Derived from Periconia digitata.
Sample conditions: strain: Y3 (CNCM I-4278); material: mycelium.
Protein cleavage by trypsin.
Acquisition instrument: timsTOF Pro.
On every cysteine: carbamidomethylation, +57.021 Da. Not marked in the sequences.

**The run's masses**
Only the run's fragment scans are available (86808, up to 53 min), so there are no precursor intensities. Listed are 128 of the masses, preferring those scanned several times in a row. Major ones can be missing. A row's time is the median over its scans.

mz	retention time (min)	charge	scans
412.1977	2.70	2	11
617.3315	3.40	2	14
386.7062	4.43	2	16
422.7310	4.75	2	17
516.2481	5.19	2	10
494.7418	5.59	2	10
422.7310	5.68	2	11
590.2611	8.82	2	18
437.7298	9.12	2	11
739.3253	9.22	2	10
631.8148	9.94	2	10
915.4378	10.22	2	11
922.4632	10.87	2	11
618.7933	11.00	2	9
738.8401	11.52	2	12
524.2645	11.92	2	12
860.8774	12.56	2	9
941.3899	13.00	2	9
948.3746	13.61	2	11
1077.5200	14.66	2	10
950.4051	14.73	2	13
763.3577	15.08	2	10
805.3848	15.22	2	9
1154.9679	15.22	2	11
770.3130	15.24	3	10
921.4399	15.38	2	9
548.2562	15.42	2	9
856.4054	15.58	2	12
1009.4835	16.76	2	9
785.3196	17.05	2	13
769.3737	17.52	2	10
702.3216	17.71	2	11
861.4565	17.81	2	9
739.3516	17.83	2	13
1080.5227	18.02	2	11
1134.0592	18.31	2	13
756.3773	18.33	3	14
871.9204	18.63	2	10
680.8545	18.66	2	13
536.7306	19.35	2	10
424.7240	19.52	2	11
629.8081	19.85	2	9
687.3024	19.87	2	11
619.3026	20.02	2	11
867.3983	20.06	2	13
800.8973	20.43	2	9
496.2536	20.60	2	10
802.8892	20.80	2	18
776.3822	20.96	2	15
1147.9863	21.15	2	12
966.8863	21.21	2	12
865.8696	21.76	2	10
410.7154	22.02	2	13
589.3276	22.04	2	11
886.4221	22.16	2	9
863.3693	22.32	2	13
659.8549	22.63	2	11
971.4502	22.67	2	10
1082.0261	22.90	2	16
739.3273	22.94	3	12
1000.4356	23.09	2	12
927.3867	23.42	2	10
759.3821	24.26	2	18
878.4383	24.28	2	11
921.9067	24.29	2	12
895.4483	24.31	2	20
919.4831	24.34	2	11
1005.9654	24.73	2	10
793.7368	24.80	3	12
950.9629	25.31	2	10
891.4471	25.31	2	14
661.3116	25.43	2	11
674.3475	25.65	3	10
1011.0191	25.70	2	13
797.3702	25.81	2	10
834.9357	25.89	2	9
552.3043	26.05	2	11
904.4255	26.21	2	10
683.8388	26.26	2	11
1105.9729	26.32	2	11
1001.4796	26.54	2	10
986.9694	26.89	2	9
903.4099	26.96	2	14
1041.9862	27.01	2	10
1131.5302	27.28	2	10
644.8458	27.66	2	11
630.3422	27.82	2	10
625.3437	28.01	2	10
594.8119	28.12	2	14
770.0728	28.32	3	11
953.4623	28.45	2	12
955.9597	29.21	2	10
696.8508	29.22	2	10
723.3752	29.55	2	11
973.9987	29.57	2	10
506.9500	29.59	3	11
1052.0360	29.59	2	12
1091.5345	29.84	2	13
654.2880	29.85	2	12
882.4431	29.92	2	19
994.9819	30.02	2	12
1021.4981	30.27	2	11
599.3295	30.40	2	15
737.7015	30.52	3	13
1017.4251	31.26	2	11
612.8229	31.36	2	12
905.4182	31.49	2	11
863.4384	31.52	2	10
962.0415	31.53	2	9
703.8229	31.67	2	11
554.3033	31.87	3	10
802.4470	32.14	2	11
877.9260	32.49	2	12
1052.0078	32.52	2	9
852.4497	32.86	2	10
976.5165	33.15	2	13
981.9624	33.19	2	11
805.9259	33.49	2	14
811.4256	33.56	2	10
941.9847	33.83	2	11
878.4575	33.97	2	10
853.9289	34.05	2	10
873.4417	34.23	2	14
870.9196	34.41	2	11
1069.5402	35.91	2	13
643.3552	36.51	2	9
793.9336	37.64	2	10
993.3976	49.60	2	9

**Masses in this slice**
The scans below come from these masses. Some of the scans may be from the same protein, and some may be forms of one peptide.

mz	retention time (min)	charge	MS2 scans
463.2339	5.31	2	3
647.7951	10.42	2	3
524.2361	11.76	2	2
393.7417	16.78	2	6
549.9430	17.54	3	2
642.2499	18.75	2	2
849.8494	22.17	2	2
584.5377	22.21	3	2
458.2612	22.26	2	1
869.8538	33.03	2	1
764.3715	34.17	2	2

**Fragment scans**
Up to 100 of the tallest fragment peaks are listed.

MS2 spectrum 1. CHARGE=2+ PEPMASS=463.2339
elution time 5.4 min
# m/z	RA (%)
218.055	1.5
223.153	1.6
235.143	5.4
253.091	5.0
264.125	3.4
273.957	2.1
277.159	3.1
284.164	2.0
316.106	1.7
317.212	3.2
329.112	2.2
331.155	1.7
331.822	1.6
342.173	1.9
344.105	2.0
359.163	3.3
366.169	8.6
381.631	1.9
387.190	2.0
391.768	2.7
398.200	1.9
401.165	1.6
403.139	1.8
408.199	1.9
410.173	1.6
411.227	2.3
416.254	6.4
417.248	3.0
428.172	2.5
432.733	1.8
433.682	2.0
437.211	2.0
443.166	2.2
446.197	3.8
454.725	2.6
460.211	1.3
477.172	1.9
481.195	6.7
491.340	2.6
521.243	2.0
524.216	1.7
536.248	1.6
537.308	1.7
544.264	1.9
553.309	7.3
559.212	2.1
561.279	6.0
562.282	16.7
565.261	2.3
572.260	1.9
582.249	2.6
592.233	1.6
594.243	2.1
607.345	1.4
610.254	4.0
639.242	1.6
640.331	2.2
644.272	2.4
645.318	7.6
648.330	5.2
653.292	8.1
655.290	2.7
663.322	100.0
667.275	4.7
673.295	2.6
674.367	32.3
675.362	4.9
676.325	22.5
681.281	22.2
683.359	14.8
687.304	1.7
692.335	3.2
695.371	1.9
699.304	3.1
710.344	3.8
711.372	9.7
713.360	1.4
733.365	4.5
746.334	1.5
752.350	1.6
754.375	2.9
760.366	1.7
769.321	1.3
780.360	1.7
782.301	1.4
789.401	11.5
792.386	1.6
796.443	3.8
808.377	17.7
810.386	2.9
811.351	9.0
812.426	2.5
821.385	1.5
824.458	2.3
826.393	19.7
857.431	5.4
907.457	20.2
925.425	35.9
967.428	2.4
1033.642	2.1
Peptide candidates:
1) VYTVDNSK [65%]
Source protein: 1,3-beta-glucanosyltransferase (PDIGIT_LOCUS5878, A0A9W4UDD3), if the peptide is right
Fragment assignments: {"a2": 235.143, "y3-NH3": 331.155, "y4-NH3": 446.197, "p-NH3++": 454.725, "y5-H2O": 544.264, "y5": 562.282, "y6-H2O": 645.318, "y6": 663.322, "b6": 692.335, "y7-H2O": 808.377, "y7": 826.393}

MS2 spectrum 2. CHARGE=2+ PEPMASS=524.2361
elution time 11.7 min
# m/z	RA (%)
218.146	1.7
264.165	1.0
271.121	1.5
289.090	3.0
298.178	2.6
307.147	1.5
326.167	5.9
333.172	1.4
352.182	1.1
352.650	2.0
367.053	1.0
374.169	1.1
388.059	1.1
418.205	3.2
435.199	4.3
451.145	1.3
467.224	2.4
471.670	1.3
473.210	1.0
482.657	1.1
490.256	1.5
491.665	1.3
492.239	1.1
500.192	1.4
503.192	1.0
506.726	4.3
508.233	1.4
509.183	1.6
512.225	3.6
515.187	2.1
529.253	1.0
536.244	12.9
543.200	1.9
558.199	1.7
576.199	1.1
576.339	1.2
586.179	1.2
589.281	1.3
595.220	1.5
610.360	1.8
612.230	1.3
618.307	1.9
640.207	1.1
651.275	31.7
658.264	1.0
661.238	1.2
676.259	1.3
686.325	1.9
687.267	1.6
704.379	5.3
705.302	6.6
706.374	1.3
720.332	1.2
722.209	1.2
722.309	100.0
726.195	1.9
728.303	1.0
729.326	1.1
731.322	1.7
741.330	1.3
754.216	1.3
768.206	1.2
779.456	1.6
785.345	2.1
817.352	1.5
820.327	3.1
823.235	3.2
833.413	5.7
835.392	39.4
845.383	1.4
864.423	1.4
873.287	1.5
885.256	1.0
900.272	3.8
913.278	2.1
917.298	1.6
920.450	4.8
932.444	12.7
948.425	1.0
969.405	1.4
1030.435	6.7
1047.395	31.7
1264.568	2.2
Peptide candidates:
1) DPIADTAGCK [99%]
Source protein: 1,3-beta-glucanosyltransferase (PDIGIT_LOCUS5878, A0A9W4UDD3)
Fragment assignments: {"a3": 298.178, "y2": 307.147, "b3": 326.167, "y7-H2O++": 352.650, "y8++": 418.205, "y4": 435.199, "b5": 512.225, "y5": 536.244, "y6": 651.275, "y7": 722.309, "b8": 741.330, "y8": 835.392, "y9": 932.444}

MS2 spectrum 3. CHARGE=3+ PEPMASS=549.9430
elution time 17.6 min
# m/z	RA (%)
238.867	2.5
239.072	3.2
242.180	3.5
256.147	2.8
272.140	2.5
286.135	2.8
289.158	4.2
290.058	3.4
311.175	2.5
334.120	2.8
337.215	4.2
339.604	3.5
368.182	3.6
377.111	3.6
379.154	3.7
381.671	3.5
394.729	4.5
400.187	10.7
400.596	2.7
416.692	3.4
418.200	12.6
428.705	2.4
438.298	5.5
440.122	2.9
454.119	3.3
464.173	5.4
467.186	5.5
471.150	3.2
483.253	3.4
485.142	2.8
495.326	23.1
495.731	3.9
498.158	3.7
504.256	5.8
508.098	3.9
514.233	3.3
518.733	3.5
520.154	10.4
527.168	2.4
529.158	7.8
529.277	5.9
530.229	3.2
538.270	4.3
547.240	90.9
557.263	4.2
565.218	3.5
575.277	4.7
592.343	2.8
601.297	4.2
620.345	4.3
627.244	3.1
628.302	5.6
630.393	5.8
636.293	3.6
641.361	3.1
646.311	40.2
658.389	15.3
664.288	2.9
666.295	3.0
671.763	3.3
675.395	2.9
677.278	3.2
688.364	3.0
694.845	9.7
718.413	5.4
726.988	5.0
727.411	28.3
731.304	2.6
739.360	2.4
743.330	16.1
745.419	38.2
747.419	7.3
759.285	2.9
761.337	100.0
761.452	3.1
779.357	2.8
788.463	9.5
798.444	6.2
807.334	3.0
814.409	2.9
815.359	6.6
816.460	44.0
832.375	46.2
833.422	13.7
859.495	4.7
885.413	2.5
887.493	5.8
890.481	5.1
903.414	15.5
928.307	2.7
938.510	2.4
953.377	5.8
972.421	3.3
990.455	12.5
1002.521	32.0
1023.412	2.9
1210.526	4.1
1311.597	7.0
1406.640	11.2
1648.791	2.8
Peptide candidates:
1) KIPVGYSAADVEENR [99%]
Source protein: 1,3-beta-glucanosyltransferase (PDIGIT_LOCUS5878, A0A9W4UDD3)
Fragment assignments: {"y2": 289.158, "y3-H2O": 400.187, "y7++": 416.692, "y3": 418.200, "b4": 438.298, "b5": 495.326, "y9++": 495.731, "y4": 547.240, "int PVGYSA": 575.277, "y5-H2O": 628.302, "a6": 630.393, "b6-NH3": 641.361, "y5": 646.311, "b6": 658.389, "b7-H2O": 727.411, "y6-H2O": 743.330, "b7": 745.419, "y6": 761.337, "a8": 788.463, "b8-H2O": 798.444, "y7-NH3": 815.359, "b8": 816.460, "y7": 832.375, "a9": 859.495, "y8-H2O": 885.413, "b9": 887.493, "y8": 903.414, "y9-H2O": 972.421, "y9": 990.455, "b10": 1002.521, "y11": 1210.526, "y13": 1406.640}

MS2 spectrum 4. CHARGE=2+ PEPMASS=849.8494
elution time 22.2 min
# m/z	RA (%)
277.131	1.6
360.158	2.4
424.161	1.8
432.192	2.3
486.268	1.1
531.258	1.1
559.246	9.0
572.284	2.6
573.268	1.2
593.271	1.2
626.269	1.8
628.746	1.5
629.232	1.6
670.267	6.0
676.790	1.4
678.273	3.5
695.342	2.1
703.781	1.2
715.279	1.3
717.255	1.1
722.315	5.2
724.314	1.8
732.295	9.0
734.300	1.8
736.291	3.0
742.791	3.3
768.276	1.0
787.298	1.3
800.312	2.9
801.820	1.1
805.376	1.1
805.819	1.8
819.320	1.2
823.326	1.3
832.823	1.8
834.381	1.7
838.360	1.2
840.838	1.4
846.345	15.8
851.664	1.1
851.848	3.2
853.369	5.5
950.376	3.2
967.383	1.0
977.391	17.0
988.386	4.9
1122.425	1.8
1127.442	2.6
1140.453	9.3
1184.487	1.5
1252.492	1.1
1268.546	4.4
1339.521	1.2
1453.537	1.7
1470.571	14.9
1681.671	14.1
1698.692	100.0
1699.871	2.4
Peptide candidates:
1) VEMAQYMNCGPDGAR [99%]
Source protein: 1,3-beta-glucanosyltransferase (PDIGIT_LOCUS5878, A0A9W4UDD3)
Fragment assignments: {"b3": 360.158, "a5": 531.258, "b5": 559.246, "y6": 572.284, "y12++": 670.267, "y7-NH3": 715.279, "b6": 722.315, "y7": 732.295, "y14++": 800.312, "p-H2O++": 840.838, "y8": 846.345, "b7": 853.369, "b8-NH3": 950.376, "b8": 967.383, "y9": 977.391, "y10-H2O": 1122.425, "b9": 1127.442, "y10": 1140.453, "y12": 1339.521, "b13": 1453.537, "y13": 1470.571, "p": 1698.692}

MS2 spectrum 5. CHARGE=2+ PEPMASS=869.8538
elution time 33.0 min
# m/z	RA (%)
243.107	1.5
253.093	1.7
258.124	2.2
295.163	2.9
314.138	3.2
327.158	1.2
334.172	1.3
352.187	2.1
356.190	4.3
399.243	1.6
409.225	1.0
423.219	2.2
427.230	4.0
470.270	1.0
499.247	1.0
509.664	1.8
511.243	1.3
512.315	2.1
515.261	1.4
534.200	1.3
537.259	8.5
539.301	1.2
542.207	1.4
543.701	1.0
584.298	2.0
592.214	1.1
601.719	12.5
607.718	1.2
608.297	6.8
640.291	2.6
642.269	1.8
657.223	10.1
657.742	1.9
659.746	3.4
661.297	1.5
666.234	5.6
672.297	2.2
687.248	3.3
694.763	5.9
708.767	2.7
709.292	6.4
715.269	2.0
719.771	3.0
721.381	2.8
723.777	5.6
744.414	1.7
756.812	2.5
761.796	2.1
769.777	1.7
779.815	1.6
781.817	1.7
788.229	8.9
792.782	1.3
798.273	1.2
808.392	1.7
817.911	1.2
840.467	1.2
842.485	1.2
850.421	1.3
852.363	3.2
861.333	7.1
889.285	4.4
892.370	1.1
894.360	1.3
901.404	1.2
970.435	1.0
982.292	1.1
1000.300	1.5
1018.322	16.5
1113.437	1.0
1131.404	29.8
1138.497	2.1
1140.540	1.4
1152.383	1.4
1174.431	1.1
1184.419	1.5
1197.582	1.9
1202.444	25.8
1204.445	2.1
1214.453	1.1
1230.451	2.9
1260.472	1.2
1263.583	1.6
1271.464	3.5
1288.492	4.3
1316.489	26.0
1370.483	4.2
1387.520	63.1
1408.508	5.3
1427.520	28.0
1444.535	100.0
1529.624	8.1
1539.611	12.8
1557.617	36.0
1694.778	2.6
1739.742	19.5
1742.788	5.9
Peptide candidates:
1) DHDECMTELANAGIY [99%]
Source protein: 1,3-beta-glucanosyltransferase (PDIGIT_LOCUS5878, A0A9W4UDD3)
Fragment assignments: {"int NAG": 243.107, "b2": 253.093, "y2": 295.163, "y3-H2O": 334.172, "y3": 352.187, "int NAGI": 356.190, "y4": 423.219, "b8++": 509.664, "y5": 537.259, "b10++": 601.719, "y6": 608.297, "y7": 721.381, "b6": 788.229, "y8": 850.421, "p-NH3++": 861.333, "b7": 889.285, "b8-H2O": 1000.300, "b8": 1018.322, "b9": 1131.404, "b10-H2O": 1184.419, "b10": 1202.444, "a11": 1288.492, "b11": 1316.489, "b12-NH3": 1370.483, "b12": 1387.520, "b13-NH3": 1427.520, "b13": 1444.535, "a14": 1529.624, "b14-H2O": 1539.611, "b14": 1557.617}

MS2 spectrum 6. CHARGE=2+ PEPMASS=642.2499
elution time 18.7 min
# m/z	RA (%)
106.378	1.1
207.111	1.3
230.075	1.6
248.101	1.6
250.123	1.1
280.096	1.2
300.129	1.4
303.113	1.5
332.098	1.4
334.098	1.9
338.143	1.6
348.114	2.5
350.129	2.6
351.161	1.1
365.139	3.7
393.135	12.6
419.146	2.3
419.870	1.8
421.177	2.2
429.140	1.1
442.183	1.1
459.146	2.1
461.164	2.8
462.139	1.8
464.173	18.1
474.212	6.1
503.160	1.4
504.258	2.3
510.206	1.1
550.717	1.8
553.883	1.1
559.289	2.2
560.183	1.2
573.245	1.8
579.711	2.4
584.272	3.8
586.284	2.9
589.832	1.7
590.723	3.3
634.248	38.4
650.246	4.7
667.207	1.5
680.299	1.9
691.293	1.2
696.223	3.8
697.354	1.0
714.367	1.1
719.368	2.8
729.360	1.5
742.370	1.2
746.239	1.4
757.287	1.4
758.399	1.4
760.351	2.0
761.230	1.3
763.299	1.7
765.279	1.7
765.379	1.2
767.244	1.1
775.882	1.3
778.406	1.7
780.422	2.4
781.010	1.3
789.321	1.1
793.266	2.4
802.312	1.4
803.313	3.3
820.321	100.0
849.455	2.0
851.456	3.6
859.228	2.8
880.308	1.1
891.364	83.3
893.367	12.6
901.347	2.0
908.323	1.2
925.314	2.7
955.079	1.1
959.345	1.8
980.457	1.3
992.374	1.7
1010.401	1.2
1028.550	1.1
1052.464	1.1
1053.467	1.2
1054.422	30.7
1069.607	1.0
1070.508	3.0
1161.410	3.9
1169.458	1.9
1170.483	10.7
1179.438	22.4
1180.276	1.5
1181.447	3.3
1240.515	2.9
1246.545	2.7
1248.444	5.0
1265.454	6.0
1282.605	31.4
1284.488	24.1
Peptide candidates:
1) NDYAWCDPDK [99%]
Source protein: 1,3-beta-glucanosyltransferase (PDIGIT_LOCUS5878, A0A9W4UDD3)
Fragment assignments: {"b2": 230.075, "int DYA": 350.129, "a3": 365.139, "b3": 393.135, "int WCD": 462.139, "b4": 464.173, "y4": 474.212, "y5": 634.248, "b5": 650.246, "b6-NH3": 793.266, "y6-H2O": 802.312, "y6-NH3": 803.313, "y6": 820.321, "y7": 891.364, "b7": 925.314, "y8": 1054.422, "y9": 1169.458}

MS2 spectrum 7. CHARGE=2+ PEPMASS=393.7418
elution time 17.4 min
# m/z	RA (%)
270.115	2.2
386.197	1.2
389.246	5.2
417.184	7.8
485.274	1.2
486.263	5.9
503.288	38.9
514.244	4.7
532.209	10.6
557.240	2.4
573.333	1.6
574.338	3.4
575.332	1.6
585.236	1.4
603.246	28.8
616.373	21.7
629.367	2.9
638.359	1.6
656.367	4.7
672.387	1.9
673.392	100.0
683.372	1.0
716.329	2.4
Peptide candidates:
1) LGINTIR [45%]
2) LGLNTIR [45%]
Leucine and isoleucine cannot be told apart here.
Source protein: 1,3-beta-glucanosyltransferase (PDIGIT_LOCUS5878, A0A9W4UDD3)
Fragment assignments (best match): {"y3": 389.246, "y4-H2O": 485.274, "y4-NH3": 486.263, "y4": 503.288, "y5": 616.373, "y6-NH3": 656.367, "y6": 673.392}

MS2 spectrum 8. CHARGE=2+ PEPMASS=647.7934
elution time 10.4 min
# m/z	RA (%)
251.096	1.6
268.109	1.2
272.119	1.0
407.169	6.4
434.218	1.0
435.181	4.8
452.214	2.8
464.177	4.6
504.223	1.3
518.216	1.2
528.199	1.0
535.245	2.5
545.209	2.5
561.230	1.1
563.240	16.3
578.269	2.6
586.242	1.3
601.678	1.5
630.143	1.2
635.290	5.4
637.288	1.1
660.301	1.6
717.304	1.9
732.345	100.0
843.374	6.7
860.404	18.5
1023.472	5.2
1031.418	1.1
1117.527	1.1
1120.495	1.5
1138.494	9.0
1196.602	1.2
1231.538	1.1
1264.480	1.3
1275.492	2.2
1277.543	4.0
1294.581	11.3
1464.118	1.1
Peptide candidates:
1) GVDYQPGGSSEAK [99%]
Source protein: 1,3-beta-glucanosyltransferase (PDIGIT_LOCUS5878, A0A9W4UDD3)
Fragment assignments: {"b3": 272.119, "y4": 434.218, "b4": 435.181, "y5-NH3": 504.223, "a5": 535.245, "y11-NH3++": 561.230, "b5": 563.240, "y6": 578.269, "y7": 635.290, "b6": 660.301, "b7": 717.304, "y8": 732.345, "b9-H2O": 843.374, "y9": 860.404, "y10": 1023.472, "y11-H2O": 1120.495, "y11": 1138.494, "p": 1294.581}

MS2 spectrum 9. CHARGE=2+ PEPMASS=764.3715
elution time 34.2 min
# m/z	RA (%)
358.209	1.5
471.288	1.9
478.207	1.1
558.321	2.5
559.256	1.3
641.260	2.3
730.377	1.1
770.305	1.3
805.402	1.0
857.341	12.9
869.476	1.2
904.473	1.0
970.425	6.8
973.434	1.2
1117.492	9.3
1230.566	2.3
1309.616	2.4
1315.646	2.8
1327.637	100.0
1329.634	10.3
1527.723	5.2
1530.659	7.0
Peptide candidates:
1) SIPLFLSEYGCNK [99%]
Source protein: 1,3-beta-glucanosyltransferase (PDIGIT_LOCUS5878, A0A9W4UDD3)
Fragment assignments: {"int PLF": 358.209, "y4": 478.207, "b5": 558.321, "y9++": 559.256, "y5": 641.260, "y6": 770.305, "y7": 857.341, "b8-H2O": 869.476, "y8": 970.425, "y9": 1117.492, "y10": 1230.566, "y11-H2O": 1309.616, "y11": 1327.637}

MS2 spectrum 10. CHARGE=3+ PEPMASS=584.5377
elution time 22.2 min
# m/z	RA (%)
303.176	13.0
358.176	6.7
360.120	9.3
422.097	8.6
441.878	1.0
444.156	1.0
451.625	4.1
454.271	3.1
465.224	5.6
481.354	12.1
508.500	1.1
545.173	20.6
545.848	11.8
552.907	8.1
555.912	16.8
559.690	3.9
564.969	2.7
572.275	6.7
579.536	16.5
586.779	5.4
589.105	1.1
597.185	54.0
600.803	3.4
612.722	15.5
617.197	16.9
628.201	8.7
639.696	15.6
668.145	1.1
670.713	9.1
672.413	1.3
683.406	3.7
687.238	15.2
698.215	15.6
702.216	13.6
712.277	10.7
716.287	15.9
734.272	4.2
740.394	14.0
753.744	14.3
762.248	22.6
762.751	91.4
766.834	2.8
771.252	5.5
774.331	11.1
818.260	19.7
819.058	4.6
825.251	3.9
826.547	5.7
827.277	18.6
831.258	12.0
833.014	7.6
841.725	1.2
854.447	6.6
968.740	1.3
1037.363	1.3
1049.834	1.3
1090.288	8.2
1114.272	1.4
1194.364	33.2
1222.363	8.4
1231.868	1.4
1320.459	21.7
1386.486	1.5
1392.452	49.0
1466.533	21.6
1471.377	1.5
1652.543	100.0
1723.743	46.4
Peptide candidates: unidentified

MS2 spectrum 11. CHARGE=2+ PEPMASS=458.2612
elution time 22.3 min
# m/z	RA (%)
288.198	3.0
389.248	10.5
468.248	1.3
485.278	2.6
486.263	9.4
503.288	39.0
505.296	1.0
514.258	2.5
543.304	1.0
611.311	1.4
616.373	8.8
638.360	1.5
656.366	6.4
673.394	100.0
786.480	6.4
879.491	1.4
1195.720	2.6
Peptide candidates:
1) ELGLNTIR [99%]
Source protein: 1,3-beta-glucanosyltransferase (PDIGIT_LOCUS5878, A0A9W4UDD3)
Fragment assignments: {"y2": 288.198, "y3": 389.248, "y4-H2O": 485.278, "y4-NH3": 486.263, "y4": 503.288, "y5": 616.373, "y6-NH3": 656.366, "y6": 673.394, "y7": 786.480}

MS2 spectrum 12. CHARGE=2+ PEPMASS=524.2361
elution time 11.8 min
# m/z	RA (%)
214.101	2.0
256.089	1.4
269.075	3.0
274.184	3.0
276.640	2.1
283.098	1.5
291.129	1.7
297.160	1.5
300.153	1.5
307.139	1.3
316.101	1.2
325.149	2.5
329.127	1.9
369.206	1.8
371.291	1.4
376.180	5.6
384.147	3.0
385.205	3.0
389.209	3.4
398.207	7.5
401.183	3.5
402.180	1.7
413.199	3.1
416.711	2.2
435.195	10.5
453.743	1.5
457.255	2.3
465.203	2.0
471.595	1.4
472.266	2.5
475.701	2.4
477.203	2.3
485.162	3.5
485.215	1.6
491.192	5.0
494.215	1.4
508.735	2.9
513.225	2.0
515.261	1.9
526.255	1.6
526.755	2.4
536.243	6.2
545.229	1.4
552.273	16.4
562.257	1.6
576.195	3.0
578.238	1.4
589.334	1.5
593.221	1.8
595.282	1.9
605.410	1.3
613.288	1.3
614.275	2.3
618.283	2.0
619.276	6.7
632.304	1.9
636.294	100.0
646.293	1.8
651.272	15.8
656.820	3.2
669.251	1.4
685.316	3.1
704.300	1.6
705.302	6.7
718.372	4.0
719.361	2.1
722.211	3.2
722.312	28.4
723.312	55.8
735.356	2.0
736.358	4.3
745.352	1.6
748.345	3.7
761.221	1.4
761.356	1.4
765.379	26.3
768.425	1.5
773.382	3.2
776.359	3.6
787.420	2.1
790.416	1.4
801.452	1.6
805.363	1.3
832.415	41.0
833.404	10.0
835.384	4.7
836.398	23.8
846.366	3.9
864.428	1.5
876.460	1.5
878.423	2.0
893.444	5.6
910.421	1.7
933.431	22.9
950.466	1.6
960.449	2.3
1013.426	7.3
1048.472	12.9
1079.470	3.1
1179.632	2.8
The same precursor as scan 2 and at about the same time. Shared peaks include scan 2's y2, y4, y5, y6, y7 and y8.
Peptide candidates:
1) DPIADTAGCK [90%]
Source protein: 1,3-beta-glucanosyltransferase (PDIGIT_LOCUS5878, A0A9W4UDD3)
Fragment assignments: {"y2": 307.139, "y4": 435.195, "b5-H2O": 494.215, "y5": 536.243, "b6": 613.288, "y6": 651.272, "y7-H2O": 704.300, "y7": 722.312, "b8-H2O": 723.312, "y8": 835.384}

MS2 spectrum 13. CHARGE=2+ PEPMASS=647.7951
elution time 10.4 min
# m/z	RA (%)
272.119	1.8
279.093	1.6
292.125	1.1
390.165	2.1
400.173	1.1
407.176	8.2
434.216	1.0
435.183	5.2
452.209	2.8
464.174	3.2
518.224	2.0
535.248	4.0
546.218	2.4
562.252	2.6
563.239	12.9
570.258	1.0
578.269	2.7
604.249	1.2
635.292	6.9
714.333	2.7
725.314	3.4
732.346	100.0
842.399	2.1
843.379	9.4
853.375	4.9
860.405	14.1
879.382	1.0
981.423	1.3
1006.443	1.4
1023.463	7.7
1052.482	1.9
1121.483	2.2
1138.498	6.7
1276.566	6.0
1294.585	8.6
Same precursor as scan 8 and at about the same time. Shared peaks include that scan's b5, y4, y6, y7, y8, y9, y10 and y11.
Peptide candidates:
1) GVDYQPGGSSEAK [99%]
Source protein: 1,3-beta-glucanosyltransferase (PDIGIT_LOCUS5878, A0A9W4UDD3)
Fragment assignments: {"b3": 272.119, "int DY": 279.093, "int YQ": 292.125, "y4": 434.216, "b4": 435.183, "a5": 535.248, "b5-NH3": 546.218, "b5": 563.239, "y6": 578.269, "y7": 635.292, "y8-H2O": 714.333, "y8": 732.346, "y9-H2O": 842.399, "y9-NH3": 843.379, "y9": 860.405, "y10-NH3": 1006.443, "y10": 1023.463, "y11-NH3": 1121.483, "y11": 1138.498, "p": 1294.585}

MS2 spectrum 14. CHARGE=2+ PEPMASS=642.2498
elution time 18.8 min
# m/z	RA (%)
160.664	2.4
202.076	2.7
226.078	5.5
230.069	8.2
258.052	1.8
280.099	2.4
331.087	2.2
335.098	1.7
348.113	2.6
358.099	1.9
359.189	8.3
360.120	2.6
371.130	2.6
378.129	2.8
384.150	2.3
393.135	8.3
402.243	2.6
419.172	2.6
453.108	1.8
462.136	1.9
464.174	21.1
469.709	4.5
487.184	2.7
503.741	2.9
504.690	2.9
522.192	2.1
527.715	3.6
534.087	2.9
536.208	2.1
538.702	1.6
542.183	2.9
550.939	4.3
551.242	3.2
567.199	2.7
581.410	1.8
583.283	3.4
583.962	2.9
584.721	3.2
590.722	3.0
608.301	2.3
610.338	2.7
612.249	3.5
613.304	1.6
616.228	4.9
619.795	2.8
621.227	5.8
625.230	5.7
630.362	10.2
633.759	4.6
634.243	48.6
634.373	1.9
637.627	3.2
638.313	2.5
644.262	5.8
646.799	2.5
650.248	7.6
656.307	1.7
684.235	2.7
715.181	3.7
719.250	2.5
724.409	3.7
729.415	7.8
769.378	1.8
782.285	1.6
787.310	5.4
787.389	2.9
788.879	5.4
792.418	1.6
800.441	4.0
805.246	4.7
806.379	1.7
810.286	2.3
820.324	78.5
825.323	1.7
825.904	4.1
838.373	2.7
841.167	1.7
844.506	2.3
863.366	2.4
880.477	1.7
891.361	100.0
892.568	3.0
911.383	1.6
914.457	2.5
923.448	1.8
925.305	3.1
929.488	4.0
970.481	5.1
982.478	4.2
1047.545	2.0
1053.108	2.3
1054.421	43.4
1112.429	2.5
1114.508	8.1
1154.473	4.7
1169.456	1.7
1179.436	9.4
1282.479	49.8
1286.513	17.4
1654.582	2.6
Same precursor as scan 6 and at about the same time. Recurring here: scan 6's b4, b5, b7, y5, y6, y7, y8 and y9.
Peptide candidates:
1) NDYAWCDPDK [99%]
Source protein: 1,3-beta-glucanosyltransferase (PDIGIT_LOCUS5878, A0A9W4UDD3)
Fragment assignments: {"y3": 359.189, "b3": 393.135, "b4": 464.174, "y8++": 527.715, "int DYAW": 536.208, "y5-H2O": 616.228, "y5": 634.243, "b5": 650.248, "a6": 782.285, "b6": 810.286, "y6": 820.324, "y7": 891.361, "b7": 925.305, "y8": 1054.421, "y9": 1169.456}

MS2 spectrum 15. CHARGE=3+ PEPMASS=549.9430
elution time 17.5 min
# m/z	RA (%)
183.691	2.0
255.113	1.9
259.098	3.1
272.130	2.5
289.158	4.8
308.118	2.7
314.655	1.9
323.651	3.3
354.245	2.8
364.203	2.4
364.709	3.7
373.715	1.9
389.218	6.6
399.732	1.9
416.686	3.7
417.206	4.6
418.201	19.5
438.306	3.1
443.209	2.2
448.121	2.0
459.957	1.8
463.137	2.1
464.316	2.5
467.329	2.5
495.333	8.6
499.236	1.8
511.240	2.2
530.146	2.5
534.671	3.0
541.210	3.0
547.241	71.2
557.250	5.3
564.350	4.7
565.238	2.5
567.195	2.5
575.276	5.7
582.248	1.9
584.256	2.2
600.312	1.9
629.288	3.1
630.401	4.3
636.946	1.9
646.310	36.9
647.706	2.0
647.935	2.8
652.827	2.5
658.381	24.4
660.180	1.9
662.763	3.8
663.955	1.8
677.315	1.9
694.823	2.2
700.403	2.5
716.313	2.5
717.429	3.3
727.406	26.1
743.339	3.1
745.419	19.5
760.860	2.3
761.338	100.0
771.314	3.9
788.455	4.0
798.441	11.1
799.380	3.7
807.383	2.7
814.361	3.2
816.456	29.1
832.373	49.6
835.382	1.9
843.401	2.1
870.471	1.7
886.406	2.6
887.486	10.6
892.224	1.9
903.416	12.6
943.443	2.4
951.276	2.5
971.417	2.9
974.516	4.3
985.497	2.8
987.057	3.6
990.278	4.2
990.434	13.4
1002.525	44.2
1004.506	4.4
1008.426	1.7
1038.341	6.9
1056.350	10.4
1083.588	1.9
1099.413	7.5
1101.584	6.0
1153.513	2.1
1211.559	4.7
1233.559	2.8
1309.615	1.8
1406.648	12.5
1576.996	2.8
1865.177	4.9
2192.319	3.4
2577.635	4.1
Same precursor as scan 3 and at about the same time. The peaks in common include scan 3's y4, y5, y6, y7, y7++, y8, y9 and y13.
Peptide candidates:
1) KIPVGYSAADVEENR [99%]
Source protein: 1,3-beta-glucanosyltransferase (PDIGIT_LOCUS5878, A0A9W4UDD3)
Fragment assignments: {"y2-NH3": 272.130, "y2": 289.158, "y5-H2O++": 314.655, "b7-H2O++": 364.203, "b7-NH3++": 364.709, "b8-H2O++": 399.732, "y7++": 416.686, "y3": 418.201, "b4": 438.306, "y8-H2O++": 443.209, "a5": 467.329, "b5": 495.333, "y4": 547.241, "int PVGYSA": 575.276, "y5-NH3": 629.288, "y5": 646.310, "b6": 658.381, "y13-H2O++": 694.823, "a7": 717.429, "b7-H2O": 727.406, "y6-H2O": 743.339, "b7": 745.419, "y6": 761.338, "a8": 788.455, "b8-H2O": 798.441, "y7-H2O": 814.361, "b8": 816.456, "y7": 832.373, "b9-NH3": 870.471, "y8-NH3": 886.406, "b9": 887.486, "y8": 903.416, "b10-NH3": 985.497, "y9": 990.434, "b10": 1002.525, "b11-H2O": 1083.588, "b11": 1101.584, "y10": 1153.513, "y12": 1309.615, "y13": 1406.648}

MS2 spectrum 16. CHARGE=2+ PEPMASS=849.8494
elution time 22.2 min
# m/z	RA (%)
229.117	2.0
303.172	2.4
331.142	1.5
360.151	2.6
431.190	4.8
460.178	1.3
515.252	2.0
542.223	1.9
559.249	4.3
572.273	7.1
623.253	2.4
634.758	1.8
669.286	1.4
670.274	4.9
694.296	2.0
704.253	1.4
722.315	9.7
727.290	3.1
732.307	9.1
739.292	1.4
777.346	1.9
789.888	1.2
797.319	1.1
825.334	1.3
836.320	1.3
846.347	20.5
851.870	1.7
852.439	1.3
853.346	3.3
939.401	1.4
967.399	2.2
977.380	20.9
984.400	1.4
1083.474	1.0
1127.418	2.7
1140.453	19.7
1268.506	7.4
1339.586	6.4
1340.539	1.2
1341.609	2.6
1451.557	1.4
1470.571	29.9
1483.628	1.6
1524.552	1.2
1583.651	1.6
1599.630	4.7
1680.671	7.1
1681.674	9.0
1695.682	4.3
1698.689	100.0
Same precursor as scan 4 and at about the same time. Shared peaks include scan 4's b9, y6, y7, y8, y9, y10, y12++ and y13.
Peptide candidates:
1) VEMAQYMNCGPDGAR [99%]
Source protein: 1,3-beta-glucanosyltransferase (PDIGIT_LOCUS5878, A0A9W4UDD3)
Fragment assignments: {"b2": 229.117, "y3": 303.172, "int MAQ": 331.142, "b3": 360.151, "b4": 431.190, "y5": 515.252, "b5-NH3": 542.223, "b5": 559.249, "y6": 572.273, "y11++": 634.758, "y12++": 670.274, "b6": 722.315, "y13-NH3++": 727.290, "y7": 732.307, "b7-NH3": 836.320, "y8": 846.347, "b7": 853.346, "a8": 939.401, "b8": 967.399, "y9": 977.380, "b9": 1127.418, "y10": 1140.453, "y11": 1268.506, "y13": 1470.571, "b14": 1524.552, "y14": 1599.630, "p": 1698.689}

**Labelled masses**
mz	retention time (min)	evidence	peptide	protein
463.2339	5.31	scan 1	VYTVDNSK (uncertain)	1,3-beta-glucanosyltransferase (A0A9W4UDD3), if the peptide is right
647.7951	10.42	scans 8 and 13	GVDYQPGGSSEAK	1,3-beta-glucanosyltransferase (A0A9W4UDD3)
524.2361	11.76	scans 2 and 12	DPIADTAGCK	1,3-beta-glucanosyltransferase (A0A9W4UDD3)
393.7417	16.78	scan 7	LGINTIR (I or L uncertain)	1,3-beta-glucanosyltransferase (A0A9W4UDD3)
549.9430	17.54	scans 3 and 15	KIPVGYSAADVEENR	1,3-beta-glucanosyltransferase (A0A9W4UDD3)
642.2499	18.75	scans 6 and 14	NDYAWCDPDK	1,3-beta-glucanosyltransferase (A0A9W4UDD3)
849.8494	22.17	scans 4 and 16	VEMAQYMNCGPDGAR	1,3-beta-glucanosyltransferase (A0A9W4UDD3)
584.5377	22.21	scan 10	unassigned	-
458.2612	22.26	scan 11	ELGLNTIR	1,3-beta-glucanosyltransferase (A0A9W4UDD3)
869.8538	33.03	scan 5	DHDECMTELANAGIY	1,3-beta-glucanosyltransferase (A0A9W4UDD3)
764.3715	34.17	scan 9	SIPLFLSEYGCNK	1,3-beta-glucanosyltransferase (A0A9W4UDD3)

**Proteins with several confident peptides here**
- Scans 2, 3, 4, 5, 6, 7, 8, 9, 11, 12, 13, 14, 15 and 16: 9 peptides of 1,3-beta-glucanosyltransferase (PDIGIT_LOCUS5878, A0A9W4UDD3). These scans cover residues 52-74, 82-89, 98-112, 194-223, 230-239 and 255-267 of its 458 residues. Scan 1 may belong here too.